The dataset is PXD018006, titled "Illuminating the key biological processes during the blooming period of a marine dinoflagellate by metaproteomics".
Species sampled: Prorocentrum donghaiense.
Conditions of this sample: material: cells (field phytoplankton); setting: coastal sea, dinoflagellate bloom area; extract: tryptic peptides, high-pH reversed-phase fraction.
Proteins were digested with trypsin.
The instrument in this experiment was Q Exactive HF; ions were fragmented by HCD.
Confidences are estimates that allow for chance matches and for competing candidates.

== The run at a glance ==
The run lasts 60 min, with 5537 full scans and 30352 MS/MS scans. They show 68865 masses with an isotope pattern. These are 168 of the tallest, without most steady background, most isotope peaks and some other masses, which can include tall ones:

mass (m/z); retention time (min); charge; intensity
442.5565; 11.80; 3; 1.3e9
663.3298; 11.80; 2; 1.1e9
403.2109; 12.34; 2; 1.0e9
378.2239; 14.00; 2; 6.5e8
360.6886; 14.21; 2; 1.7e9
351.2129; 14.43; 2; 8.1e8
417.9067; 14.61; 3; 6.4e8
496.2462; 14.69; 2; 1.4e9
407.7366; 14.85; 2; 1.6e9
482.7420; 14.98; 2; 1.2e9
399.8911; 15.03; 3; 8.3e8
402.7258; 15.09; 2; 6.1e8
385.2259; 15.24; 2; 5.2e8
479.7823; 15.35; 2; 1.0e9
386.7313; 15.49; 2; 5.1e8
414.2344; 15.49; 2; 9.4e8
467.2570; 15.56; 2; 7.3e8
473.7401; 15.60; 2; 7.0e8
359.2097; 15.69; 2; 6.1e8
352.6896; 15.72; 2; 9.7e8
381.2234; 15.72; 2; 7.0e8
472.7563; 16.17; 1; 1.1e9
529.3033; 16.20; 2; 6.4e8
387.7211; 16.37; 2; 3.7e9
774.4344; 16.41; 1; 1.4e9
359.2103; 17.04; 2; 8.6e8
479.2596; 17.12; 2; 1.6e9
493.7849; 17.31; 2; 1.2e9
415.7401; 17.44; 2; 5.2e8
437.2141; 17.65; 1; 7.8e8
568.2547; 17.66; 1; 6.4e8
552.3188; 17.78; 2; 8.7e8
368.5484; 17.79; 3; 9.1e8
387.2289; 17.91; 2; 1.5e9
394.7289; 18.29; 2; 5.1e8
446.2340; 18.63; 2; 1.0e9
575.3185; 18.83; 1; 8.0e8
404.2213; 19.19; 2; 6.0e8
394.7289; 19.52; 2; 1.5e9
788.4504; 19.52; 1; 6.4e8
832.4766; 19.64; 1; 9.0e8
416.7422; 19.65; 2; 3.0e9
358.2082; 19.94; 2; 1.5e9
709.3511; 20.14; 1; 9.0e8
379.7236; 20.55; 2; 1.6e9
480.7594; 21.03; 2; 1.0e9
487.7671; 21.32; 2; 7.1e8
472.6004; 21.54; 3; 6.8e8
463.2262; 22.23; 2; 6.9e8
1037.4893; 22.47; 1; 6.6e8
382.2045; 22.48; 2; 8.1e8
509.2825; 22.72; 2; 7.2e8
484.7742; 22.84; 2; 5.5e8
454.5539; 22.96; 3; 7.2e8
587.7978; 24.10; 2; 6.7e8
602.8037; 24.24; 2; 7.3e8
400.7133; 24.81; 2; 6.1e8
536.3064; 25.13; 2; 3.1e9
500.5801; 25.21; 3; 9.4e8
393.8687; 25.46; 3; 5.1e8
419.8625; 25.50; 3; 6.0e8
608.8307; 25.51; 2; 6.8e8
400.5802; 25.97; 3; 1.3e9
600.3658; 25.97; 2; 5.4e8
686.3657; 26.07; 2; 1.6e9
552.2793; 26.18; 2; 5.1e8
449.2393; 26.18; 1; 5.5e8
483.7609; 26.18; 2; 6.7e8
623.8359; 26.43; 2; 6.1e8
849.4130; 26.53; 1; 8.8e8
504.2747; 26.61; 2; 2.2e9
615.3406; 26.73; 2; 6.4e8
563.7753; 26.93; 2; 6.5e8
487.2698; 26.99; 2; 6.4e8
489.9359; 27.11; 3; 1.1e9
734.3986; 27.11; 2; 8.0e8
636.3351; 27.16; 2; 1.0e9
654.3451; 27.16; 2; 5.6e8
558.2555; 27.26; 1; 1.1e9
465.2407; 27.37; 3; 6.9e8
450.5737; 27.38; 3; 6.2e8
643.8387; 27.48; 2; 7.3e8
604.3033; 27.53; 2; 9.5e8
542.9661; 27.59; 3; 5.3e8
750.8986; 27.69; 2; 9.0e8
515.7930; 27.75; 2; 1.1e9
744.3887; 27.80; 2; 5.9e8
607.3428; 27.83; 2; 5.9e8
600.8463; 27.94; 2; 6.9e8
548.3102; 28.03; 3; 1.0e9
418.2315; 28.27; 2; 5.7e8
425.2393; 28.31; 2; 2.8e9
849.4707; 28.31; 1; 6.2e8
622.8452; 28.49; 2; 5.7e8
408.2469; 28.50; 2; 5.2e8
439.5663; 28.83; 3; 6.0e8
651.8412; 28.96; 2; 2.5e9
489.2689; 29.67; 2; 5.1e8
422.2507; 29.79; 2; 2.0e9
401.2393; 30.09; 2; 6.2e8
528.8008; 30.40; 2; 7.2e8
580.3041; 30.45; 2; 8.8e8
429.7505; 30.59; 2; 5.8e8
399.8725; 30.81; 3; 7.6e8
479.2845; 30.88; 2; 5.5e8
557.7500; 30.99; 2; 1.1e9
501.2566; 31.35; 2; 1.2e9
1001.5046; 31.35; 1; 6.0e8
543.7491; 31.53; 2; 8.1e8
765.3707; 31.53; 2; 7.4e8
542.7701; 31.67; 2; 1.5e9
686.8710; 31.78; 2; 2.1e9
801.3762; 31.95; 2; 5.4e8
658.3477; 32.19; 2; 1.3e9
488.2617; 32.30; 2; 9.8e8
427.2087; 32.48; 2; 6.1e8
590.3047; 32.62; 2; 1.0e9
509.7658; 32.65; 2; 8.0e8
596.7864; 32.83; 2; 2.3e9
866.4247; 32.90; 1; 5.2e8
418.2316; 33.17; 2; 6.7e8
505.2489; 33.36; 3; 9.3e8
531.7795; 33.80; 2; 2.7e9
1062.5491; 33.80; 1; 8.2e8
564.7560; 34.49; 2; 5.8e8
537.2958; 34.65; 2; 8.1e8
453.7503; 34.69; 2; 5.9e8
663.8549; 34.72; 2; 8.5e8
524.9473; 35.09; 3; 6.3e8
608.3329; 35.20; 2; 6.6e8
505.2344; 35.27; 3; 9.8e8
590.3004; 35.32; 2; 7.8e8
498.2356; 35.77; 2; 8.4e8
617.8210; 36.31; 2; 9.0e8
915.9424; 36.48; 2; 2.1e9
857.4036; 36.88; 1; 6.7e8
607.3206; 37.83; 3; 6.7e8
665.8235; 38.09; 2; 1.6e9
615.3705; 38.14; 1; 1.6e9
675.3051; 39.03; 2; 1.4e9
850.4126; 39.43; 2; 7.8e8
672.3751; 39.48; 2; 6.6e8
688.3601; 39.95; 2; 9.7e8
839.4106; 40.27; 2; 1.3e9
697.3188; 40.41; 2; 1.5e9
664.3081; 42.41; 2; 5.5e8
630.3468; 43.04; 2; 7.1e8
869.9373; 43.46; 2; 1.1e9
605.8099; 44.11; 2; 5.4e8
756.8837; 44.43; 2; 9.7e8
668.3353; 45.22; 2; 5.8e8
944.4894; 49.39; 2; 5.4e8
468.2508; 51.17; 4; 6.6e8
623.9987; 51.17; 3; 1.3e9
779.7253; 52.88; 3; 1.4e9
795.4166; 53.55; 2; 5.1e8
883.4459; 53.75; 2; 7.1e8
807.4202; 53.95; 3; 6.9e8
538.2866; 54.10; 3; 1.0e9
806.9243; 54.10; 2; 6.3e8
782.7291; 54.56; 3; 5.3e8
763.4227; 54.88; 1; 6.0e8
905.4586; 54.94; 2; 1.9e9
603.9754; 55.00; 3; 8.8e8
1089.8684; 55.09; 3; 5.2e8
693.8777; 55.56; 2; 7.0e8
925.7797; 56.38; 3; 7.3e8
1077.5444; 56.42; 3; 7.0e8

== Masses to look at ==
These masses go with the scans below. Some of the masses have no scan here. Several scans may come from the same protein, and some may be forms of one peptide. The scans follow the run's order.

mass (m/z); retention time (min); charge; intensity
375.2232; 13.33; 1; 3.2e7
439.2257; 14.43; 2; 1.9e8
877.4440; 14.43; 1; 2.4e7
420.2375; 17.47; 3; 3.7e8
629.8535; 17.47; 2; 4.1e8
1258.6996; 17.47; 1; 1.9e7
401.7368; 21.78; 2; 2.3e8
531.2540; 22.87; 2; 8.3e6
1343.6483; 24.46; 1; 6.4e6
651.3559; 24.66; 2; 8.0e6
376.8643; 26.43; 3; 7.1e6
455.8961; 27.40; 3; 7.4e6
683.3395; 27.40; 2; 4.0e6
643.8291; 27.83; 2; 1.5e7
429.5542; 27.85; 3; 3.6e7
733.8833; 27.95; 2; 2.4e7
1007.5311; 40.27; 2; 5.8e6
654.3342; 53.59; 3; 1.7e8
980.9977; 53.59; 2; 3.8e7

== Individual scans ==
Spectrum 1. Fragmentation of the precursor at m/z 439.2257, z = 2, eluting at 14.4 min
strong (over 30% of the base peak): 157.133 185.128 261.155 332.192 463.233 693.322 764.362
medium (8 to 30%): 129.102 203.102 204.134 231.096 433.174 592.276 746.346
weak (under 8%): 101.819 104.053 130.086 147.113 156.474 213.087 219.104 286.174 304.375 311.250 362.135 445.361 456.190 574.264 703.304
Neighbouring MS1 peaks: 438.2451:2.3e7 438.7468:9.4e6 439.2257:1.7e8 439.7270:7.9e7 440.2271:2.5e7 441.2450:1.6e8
Call: IATEMAGGK (prob. 99%)
Protein: a variant or close relative of Heat shock protein 70 (PCOR1329_LOCUS59383, A0ABN9VNM5, Prorocentrum cordatum)
Assignments: 104.053: immonium M, 129.102: y1-H2O, 130.086: y1-NH3, 147.113: y1, 157.133: a2, 185.128: b2, 203.102: TE-CO internal, 204.134: y2, 213.087: TE-H2O internal, 231.096: TE internal, 261.155: y3, 286.174: b3, 332.192: y4, 362.135: TEM internal, 433.174: ATEM internal, 463.233: y5, 574.264: y6-H2O, 592.276: y6, 693.322: y7, 746.346: y8-H2O, 764.362: y8

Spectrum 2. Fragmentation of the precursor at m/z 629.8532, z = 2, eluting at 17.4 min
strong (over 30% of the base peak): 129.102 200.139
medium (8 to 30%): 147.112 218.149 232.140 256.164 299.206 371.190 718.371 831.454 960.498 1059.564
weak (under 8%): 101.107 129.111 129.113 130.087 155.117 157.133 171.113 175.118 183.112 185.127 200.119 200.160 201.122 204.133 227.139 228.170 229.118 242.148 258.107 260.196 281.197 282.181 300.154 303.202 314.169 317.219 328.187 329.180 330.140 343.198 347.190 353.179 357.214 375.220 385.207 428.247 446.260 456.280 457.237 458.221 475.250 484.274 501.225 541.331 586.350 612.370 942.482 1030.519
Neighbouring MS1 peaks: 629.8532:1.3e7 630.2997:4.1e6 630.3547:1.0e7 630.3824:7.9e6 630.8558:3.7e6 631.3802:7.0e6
Call: AKVELSGVQEAK (prob. 99%)
Protein: Heat shock protein 70 (PCOR1329_LOCUS59383, A0ABN9VNM5, Prorocentrum cordatum)
Assignments: 101.107: immonium K, 129.102: y1-H2O, 130.087: y1-NH3, 147.112: y1, 183.112: b2-NH3, 200.139: b2, 201.122: y2-NH3, 218.149: y2, 228.170: KV internal, 229.118: VE internal, 258.107: QE internal, 281.197: b3-H2O, 282.181: b3-NH3, 299.206: b3, 329.180: y3-H2O, 343.198: b7++, 347.190: y3, 357.214: KVE internal, 428.247: b4, 457.237: y4-H2O, 458.221: y4-NH3, 475.250: y4, 541.331: b5, 718.371: y7, 831.454: y8, 942.482: y9-H2O, 960.498: y9, 1059.564: y10

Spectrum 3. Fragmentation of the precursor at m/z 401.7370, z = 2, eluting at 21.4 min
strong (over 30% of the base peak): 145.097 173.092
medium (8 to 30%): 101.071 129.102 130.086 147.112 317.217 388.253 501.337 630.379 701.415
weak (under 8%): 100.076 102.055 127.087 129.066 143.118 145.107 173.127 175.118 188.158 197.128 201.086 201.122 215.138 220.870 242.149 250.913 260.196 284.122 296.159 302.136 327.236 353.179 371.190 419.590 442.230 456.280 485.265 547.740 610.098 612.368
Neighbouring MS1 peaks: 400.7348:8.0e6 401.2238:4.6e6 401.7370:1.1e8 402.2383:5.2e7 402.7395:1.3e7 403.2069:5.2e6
Call: TAEIAGLK (prob. 50%); TAELAGLK (prob. 50%)
Protein: Uncharacterized protein (PCOR1329_LOCUS35755, A0ABN9T626, Prorocentrum cordatum)
Assignments for the leading candidate: 101.071: AG-CO internal, 102.055: immonium E, 129.066: AG internal, 129.102: y1-H2O, 130.086: y1-NH3, 145.097: a2, 147.112: y1, 173.092: b2, 201.086: AE internal, 242.149: IAG internal, 260.196: y2, 284.122: b3-H2O, 302.136: b3, 317.217: y3, 371.190: EIAG internal, 388.253: y4, 501.337: y5, 612.368: y6-H2O, 630.379: y6, 701.415: y7

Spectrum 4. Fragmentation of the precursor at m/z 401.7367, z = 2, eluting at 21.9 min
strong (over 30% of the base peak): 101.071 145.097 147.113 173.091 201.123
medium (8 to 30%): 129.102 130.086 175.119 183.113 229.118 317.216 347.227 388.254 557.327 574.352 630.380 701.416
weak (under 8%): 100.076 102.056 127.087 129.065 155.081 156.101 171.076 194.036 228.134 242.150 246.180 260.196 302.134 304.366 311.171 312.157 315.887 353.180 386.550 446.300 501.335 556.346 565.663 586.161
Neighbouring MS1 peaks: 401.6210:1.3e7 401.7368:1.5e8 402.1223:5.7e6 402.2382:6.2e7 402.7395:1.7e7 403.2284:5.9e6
Call: TAEIAGLK (prob. 50%); TAELAGLK (prob. 50%)
Protein: Uncharacterized protein (PCOR1329_LOCUS35755, A0ABN9T626, Prorocentrum cordatum)
Assignments for the leading candidate: 101.071: AG-CO internal, 102.056: immonium E, 129.065: AG internal, 129.102: y1-H2O, 130.086: y1-NH3, 145.097: a2, 147.113: y1, 155.081: b2-H2O, 173.091: b2, 242.150: IAG internal, 260.196: y2, 302.134: b3, 317.216: y3, 388.254: y4, 501.335: y5, 630.380: y6, 701.416: y7

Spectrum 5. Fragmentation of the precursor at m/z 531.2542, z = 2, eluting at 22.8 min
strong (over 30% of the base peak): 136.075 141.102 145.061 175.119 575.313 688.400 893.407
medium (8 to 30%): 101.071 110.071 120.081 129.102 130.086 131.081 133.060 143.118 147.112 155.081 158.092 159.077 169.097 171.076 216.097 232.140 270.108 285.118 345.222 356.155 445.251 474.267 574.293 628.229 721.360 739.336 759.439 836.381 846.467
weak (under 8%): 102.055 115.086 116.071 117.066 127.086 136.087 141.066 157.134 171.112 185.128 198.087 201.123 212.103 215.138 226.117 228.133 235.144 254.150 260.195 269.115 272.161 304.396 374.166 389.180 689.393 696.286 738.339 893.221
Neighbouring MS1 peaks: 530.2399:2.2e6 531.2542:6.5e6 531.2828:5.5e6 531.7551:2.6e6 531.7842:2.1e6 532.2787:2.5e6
Call: APGDFENVGR (prob. 99%)
Protein: Uncharacterized protein (PCOR1329_LOCUS30845, A0ABN9SMG1, Prorocentrum cordatum)
Assignments: 102.055: immonium E, 120.081: immonium F, 141.102: a2, 158.092: y1-NH3, 169.097: b2, 175.119: y1, 226.117: b3, 232.140: y2, 270.108: PGD internal, 445.251: y4, 574.293: y5, 721.360: y6, 836.381: y7, 893.407: y8

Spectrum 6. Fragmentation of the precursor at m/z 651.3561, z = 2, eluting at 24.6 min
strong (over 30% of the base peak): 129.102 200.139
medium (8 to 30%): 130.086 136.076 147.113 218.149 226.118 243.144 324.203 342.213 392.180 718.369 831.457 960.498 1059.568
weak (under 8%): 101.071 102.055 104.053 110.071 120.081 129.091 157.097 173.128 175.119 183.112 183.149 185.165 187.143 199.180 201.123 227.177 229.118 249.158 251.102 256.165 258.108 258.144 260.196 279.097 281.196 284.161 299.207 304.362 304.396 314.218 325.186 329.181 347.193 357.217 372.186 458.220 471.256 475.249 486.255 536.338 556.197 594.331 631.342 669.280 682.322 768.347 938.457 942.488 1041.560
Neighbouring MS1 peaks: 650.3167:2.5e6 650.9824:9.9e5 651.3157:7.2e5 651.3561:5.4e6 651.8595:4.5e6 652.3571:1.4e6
Compared with scan 2, the neutral mass is about 43.01 Da heavier. Recurring here: scan 2's y1, y2, y3, y4, y7, y8, y9 and y10. Shifted by that mass: that scan's b2 to 243.144, b3 to 342.213, b4 to 471.256.
Call: [Carbamyl]-AKVELSGVQEAK (prob. 85%); other (prob. 15%)
Protein: Heat shock protein 70 (PCOR1329_LOCUS59383, A0ABN9VNM5, Prorocentrum cordatum)
Assignments: 101.071: immonium Q, 102.055: immonium E, 129.102: y1-H2O, 130.086: y1-NH3, 147.113: y1, 157.097: GV internal, 200.139: y2-H2O, 201.123: y2-NH3, 218.149: y2, 226.118: b2-NH3, 229.118: VE internal, 243.144: b2, 258.108: QE internal, 258.144: LSG internal, 314.218: a3, 324.203: b3-H2O, 325.186: b3-NH3, 329.181: y3-H2O, 342.213: b3, 347.193: y3, 372.186: SGVQ internal, 458.220: y4-NH3, 471.256: b4, 475.249: y4, 594.331: y11++, 631.342: y6, 718.369: y7, 831.457: y8, 942.488: y9-H2O, 960.498: y9, 1041.560: y10-H2O, 1059.568: y10

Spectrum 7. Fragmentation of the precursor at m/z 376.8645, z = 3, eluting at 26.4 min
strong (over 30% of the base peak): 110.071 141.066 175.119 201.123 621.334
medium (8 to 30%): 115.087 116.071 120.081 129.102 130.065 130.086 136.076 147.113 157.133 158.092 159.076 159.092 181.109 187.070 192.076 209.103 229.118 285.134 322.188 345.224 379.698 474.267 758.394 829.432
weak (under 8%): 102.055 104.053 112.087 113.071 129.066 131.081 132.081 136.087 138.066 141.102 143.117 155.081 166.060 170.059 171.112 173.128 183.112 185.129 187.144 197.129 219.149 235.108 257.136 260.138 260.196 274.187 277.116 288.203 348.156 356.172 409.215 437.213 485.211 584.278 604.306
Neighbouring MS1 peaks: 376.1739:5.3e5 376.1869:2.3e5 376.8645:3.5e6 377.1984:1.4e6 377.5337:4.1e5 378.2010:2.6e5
Call: ADLAHFEAVR (prob. 99%)
Protein: Uncharacterized protein (PCOR1329_LOCUS35755, A0ABN9T626, Prorocentrum cordatum)
Assignments: 102.055: immonium E, 110.071: immonium H, 112.087: immonium R-NH3, 120.081: immonium F, 143.117: AV-CO internal, 157.133: LA-CO internal, 158.092: y1-NH3, 159.076: a2, 171.112: AV internal, 175.119: y1, 181.109: AH-CO internal, 185.129: LA internal, 187.070: b2, 201.123: DL-CO internal, 209.103: AH internal, 229.118: DL internal, 274.187: y2, 277.116: FE internal, 285.134: HF internal, 322.188: LAH internal, 345.224: y3, 348.156: FEA internal, 356.172: AHF internal, 379.698: y6++, 437.213: DLAH internal, 474.267: y4, 485.211: AHFE internal, 604.306: y5-NH3, 621.334: y5, 758.394: y6, 829.432: y7

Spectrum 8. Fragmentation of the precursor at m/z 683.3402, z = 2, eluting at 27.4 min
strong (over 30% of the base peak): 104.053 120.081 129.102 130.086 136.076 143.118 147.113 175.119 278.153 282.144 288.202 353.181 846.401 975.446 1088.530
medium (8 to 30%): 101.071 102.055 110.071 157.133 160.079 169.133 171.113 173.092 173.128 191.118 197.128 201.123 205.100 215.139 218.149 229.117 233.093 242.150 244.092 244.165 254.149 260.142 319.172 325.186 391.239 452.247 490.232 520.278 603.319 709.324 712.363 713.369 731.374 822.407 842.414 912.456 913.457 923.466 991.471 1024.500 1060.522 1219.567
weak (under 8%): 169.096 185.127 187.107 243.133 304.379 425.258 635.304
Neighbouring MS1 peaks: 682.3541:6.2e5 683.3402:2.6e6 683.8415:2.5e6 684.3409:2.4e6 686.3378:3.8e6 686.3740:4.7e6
Call: MTK[Methyl]DLQDELMK (prob. 85%); other (prob. 15%)
Protein: Heat shock protein 70 (PCOR1329_LOCUS59383, A0ABN9VNM5, Prorocentrum cordatum)
Assignments: 101.071: immonium Q, 102.055: immonium E, 104.053: immonium M, 129.102: y1-H2O, 130.086: y1-NH3, 147.113: y1, 205.100: a2, 233.093: b2, 260.142: y2-H2O, 278.153: y2, 391.239: y3, 490.232: b4, 520.278: y4, 603.319: b5, 635.304: y5, 713.369: b6-H2O, 731.374: b6, 846.401: b7, 975.446: b8, 991.471: y8, 1088.530: b9, 1219.567: b10

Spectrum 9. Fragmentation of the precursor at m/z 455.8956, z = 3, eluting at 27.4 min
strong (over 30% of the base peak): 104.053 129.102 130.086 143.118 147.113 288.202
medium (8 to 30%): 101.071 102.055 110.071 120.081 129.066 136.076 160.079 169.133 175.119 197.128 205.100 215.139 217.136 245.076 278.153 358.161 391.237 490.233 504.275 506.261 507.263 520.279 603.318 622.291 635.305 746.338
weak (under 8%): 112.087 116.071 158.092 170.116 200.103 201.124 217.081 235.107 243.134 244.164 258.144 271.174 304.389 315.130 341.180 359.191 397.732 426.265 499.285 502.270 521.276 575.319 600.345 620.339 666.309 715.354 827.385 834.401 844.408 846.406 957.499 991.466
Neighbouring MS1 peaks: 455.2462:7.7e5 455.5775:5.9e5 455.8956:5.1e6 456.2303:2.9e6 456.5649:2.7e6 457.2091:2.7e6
Same neutral mass as scan 8, in a different charge state and at about the same time. Recurring here: that scan's b5, b7, y1, y2, y3, y4, y5 and y8.
Call: MTK[Methyl]DLQDELMK (prob. 55%); MTKD[Methyl]LQDELMK (prob. 30%)
Protein: Heat shock protein 70 (PCOR1329_LOCUS59383, A0ABN9VNM5, Prorocentrum cordatum)
Assignments for the leading candidate: 101.071: immonium Q, 102.055: immonium E, 104.053: immonium M, 129.102: y1-H2O, 130.086: y1-NH3, 147.113: y1, 205.100: a2, 278.153: y2, 341.180: TK[Methyl]D-H2O internal, 358.161: DEL internal, 359.191: TK[Methyl]D internal, 391.237: y3, 490.233: b4, 499.285: K[Methyl]DLQ internal, 502.270: y4-H2O, 520.279: y4, 575.319: a5, 603.318: b5, 635.305: y5, 746.338: y6-NH3, 846.406: b7, 991.466: y8

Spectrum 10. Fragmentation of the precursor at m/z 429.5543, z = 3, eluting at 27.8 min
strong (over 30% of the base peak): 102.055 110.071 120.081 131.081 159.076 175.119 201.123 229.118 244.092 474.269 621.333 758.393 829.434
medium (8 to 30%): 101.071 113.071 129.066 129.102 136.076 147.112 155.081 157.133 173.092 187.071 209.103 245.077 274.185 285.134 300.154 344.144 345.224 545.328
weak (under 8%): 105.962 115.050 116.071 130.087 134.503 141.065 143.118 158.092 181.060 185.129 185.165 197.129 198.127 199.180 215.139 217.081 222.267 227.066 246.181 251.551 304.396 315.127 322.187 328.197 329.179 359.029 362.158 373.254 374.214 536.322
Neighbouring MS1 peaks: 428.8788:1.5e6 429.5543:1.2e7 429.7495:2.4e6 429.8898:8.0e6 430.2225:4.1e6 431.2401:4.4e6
Relative to scan 7, this peptide measures about 158.07 Da heavier. Recurring here: that scan's y1, y2, y3, y4, y5, y6 and y7.
Call: TGADLAHFEAVR (prob. 99%)
Protein: Uncharacterized protein (PCOR1329_LOCUS35755, A0ABN9T626, Prorocentrum cordatum)
Assignments: 101.071: GA-CO internal, 102.055: immonium E, 110.071: immonium H, 120.081: immonium F, 129.066: GA internal, 131.081: a2, 141.065: b2-H2O, 157.133: LA-CO internal, 158.092: y1-NH3, 159.076: b2, 175.119: y1, 185.129: LA internal, 187.071: AD internal, 201.123: DL-CO internal, 209.103: AH internal, 229.118: DL internal, 244.092: GAD internal, 274.185: y2, 285.134: HF internal, 300.154: ADL internal, 322.187: LAH internal, 328.197: y3-NH3, 345.224: y3, 474.269: y4, 621.333: y5, 758.393: y6, 829.434: y7

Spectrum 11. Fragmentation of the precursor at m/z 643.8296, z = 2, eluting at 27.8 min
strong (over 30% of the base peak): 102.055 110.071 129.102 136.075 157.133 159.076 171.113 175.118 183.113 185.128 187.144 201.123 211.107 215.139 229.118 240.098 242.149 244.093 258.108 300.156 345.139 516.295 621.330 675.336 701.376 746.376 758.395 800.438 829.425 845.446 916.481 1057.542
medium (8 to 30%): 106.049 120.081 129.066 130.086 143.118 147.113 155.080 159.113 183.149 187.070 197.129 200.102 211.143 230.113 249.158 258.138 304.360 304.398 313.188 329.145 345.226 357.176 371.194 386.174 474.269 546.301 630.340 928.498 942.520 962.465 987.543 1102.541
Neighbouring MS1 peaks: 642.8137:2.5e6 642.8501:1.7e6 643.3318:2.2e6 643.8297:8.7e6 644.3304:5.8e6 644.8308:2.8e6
The same neutral mass as scan 10, in a different charge state and at about the same time. Shared peaks include scan 10's b2, y1, y3, y4, y5, y6 and y7.
Call: TGADLAHFEAVR (prob. 99%)
Protein: Uncharacterized protein (PCOR1329_LOCUS35755, A0ABN9T626, Prorocentrum cordatum)
Assignments: 102.055: immonium E, 110.071: immonium H, 120.081: immonium F, 159.076: b2, 175.118: y1, 230.113: b3, 244.093: GAD internal, 300.156: ADL internal, 345.139: b4, 345.226: y3, 357.176: GADL internal, 371.194: y6-NH3++, 474.269: y4, 621.330: y5, 758.395: y6, 829.425: y7, 942.520: y8, 1057.542: y9

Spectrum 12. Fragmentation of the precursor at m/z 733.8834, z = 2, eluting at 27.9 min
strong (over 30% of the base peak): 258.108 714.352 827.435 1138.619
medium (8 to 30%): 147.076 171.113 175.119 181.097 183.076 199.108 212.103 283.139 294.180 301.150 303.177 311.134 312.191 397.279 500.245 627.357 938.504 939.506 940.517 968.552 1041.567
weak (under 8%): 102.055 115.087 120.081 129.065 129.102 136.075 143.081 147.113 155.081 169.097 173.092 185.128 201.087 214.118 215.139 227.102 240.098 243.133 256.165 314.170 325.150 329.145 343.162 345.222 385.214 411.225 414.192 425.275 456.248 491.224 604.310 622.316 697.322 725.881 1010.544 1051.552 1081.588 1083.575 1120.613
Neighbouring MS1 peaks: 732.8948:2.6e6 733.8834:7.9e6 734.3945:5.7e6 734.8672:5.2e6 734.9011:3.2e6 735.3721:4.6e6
Call: EAGAPTIIPNAEGAR (prob. 99%)
Protein: Heat shock protein 70 (PCOR1329_LOCUS59383, A0ABN9VNM5, Prorocentrum cordatum)
Assignments: 102.055: a1, 129.065: AG internal, 169.097: AP internal, 171.113: PT-CO internal, 173.092: a2, 175.119: y1, 181.097: PT-H2O internal, 183.076: b2-H2O, 199.108: PT internal, 201.087: b2, 212.103: PN internal, 215.139: TI internal, 240.098: b3-H2O, 258.108: b3, 283.139: PNA internal, 294.180: PTI-H2O internal, 301.150: a4, 303.177: y3, 311.134: b4-H2O, 312.191: PTI internal, 329.145: b4, 425.275: PTII internal, 622.316: b7-H2O, 697.322: y7-NH3, 714.352: y7, 827.435: y8, 940.517: y9, 1041.567: y10, 1120.613: y11-H2O, 1138.619: y11

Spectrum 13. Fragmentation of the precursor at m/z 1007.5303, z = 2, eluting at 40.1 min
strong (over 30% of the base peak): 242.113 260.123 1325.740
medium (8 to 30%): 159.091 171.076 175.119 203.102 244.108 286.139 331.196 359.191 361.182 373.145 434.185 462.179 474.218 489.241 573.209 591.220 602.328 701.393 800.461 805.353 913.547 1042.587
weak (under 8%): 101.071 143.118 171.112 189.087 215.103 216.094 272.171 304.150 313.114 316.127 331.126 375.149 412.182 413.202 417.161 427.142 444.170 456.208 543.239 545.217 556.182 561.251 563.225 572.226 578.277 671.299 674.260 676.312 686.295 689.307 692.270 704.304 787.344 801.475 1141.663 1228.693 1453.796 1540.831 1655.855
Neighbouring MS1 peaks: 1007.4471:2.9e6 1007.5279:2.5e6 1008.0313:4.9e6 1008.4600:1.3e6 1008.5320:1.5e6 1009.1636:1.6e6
Call: STAVDSQPSVEIVVLQGER (prob. 99%)
Protein: Heat shock protein 70 (PCOR1329_LOCUS59383, A0ABN9VNM5, Prorocentrum cordatum)
Assignments: 101.071: immonium Q, 143.118: AV-CO internal, 171.076: b2-H2O, 171.112: AV internal, 175.119: y1, 189.087: b2, 215.103: VD internal, 242.113: b3-H2O, 260.123: b3, 286.139: AVD internal, 313.114: DSQ-H2O internal, 331.126: DSQ internal, 331.196: a4, 359.191: b4, 361.182: y3, 413.202: PSVE internal, 456.208: b5-H2O, 474.218: b5, 489.241: y4, 543.239: b6-H2O, 561.251: b6, 602.328: y5, 671.299: b7-H2O, 689.307: b7, 701.393: y6, 800.461: y7, 913.547: y8, 1042.587: y9, 1141.663: y10, 1228.693: y11, 1325.740: y12, 1453.796: y13, 1540.831: y14, 1655.855: y15

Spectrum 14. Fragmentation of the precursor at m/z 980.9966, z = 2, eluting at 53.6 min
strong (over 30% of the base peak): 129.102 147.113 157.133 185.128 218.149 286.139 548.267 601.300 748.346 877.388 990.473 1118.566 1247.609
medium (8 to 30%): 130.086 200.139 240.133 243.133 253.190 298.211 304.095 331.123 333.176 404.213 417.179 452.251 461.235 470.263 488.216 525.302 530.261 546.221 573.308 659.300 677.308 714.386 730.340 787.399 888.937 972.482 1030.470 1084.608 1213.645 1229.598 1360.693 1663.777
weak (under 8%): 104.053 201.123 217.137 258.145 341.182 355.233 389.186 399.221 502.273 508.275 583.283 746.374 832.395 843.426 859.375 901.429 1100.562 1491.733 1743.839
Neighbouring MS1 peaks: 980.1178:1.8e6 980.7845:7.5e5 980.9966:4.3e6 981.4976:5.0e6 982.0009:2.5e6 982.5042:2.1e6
Call: LIQDMIEKLESEAGADAK (prob. 99%)
Protein: Uncharacterized protein (PCOR1329_LOCUS35755, A0ABN9T626, Prorocentrum cordatum)
Assignments: 104.053: immonium M, 129.102: y1-H2O, 130.086: y1-NH3, 147.113: y1, 200.139: y2-H2O, 201.123: y2-NH3, 218.149: y2, 240.133: EK-H2O internal, 243.133: IE internal, 258.145: EK internal, 333.176: y3, 355.233: b3, 404.213: y4, 452.251: b4-H2O, 461.235: y5, 470.263: b4, 488.216: IQDM internal, 573.308: a5, 601.300: b5, 714.386: b6, 730.340: y8-H2O, 746.374: y14++, 748.346: y8, 843.426: b7, 859.375: y9-H2O, 877.388: y9, 972.482: precursor-NH3++, 990.473: y10, 1084.608: b9, 1100.562: y11-H2O, 1118.566: y11, 1213.645: b10, 1229.598: y12-H2O, 1247.609: y12, 1360.693: y13, 1491.733: y14, 1743.839: b16

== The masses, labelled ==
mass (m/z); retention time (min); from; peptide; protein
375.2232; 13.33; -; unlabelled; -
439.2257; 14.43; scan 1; IATEMAGGK; a variant or close relative of Heat shock protein 70 (A0ABN9VNM5)
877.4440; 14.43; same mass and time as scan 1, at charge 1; IATEMAGGK; a variant or close relative of Heat shock protein 70 (A0ABN9VNM5)
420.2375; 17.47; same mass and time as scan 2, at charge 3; AKVELSGVQEAK; Heat shock protein 70 (A0ABN9VNM5)
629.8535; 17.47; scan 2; AKVELSGVQEAK; Heat shock protein 70 (A0ABN9VNM5)
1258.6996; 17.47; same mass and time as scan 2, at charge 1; AKVELSGVQEAK; Heat shock protein 70 (A0ABN9VNM5)
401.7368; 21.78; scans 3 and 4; TAEIAGLK (I or L uncertain); Uncharacterized protein (A0ABN9T626)
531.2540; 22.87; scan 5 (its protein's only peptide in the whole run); APGDFENVGR; Uncharacterized protein (A0ABN9SMG1) (rests on one peptide)
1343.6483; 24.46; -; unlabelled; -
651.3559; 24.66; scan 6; [Carbamyl]-AKVELSGVQEAK; Heat shock protein 70 (A0ABN9VNM5)
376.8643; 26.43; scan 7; ADLAHFEAVR; Uncharacterized protein (A0ABN9T626)
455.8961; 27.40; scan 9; MTK[Methyl]DLQDELMK (site uncertain); Heat shock protein 70 (A0ABN9VNM5)
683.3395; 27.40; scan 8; MTK[Methyl]DLQDELMK; Heat shock protein 70 (A0ABN9VNM5)
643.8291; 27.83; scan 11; TGADLAHFEAVR; Uncharacterized protein (A0ABN9T626)
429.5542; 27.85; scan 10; TGADLAHFEAVR; Uncharacterized protein (A0ABN9T626)
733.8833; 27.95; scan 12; EAGAPTIIPNAEGAR; Heat shock protein 70 (A0ABN9VNM5)
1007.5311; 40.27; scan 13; STAVDSQPSVEIVVLQGER; Heat shock protein 70 (A0ABN9VNM5)
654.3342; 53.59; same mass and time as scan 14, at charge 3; LIQDMIEKLESEAGADAK; Uncharacterized protein (A0ABN9T626)
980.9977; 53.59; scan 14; LIQDMIEKLESEAGADAK; Uncharacterized protein (A0ABN9T626)

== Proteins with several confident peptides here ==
- Scans 1, 2, 6, 8, 9, 12 and 13: 5 peptides of Heat shock protein 70 (PCOR1329_LOCUS59383, A0ABN9VNM5, Prorocentrum cordatum) or of its close relatives.
- Scans 3, 4, 7, 10, 11 and 14: 4 peptides of Uncharacterized protein (PCOR1329_LOCUS35755, A0ABN9T626, Prorocentrum cordatum). These scans cover residues 337-348, 390-407 and 625-632 of its 662 residues.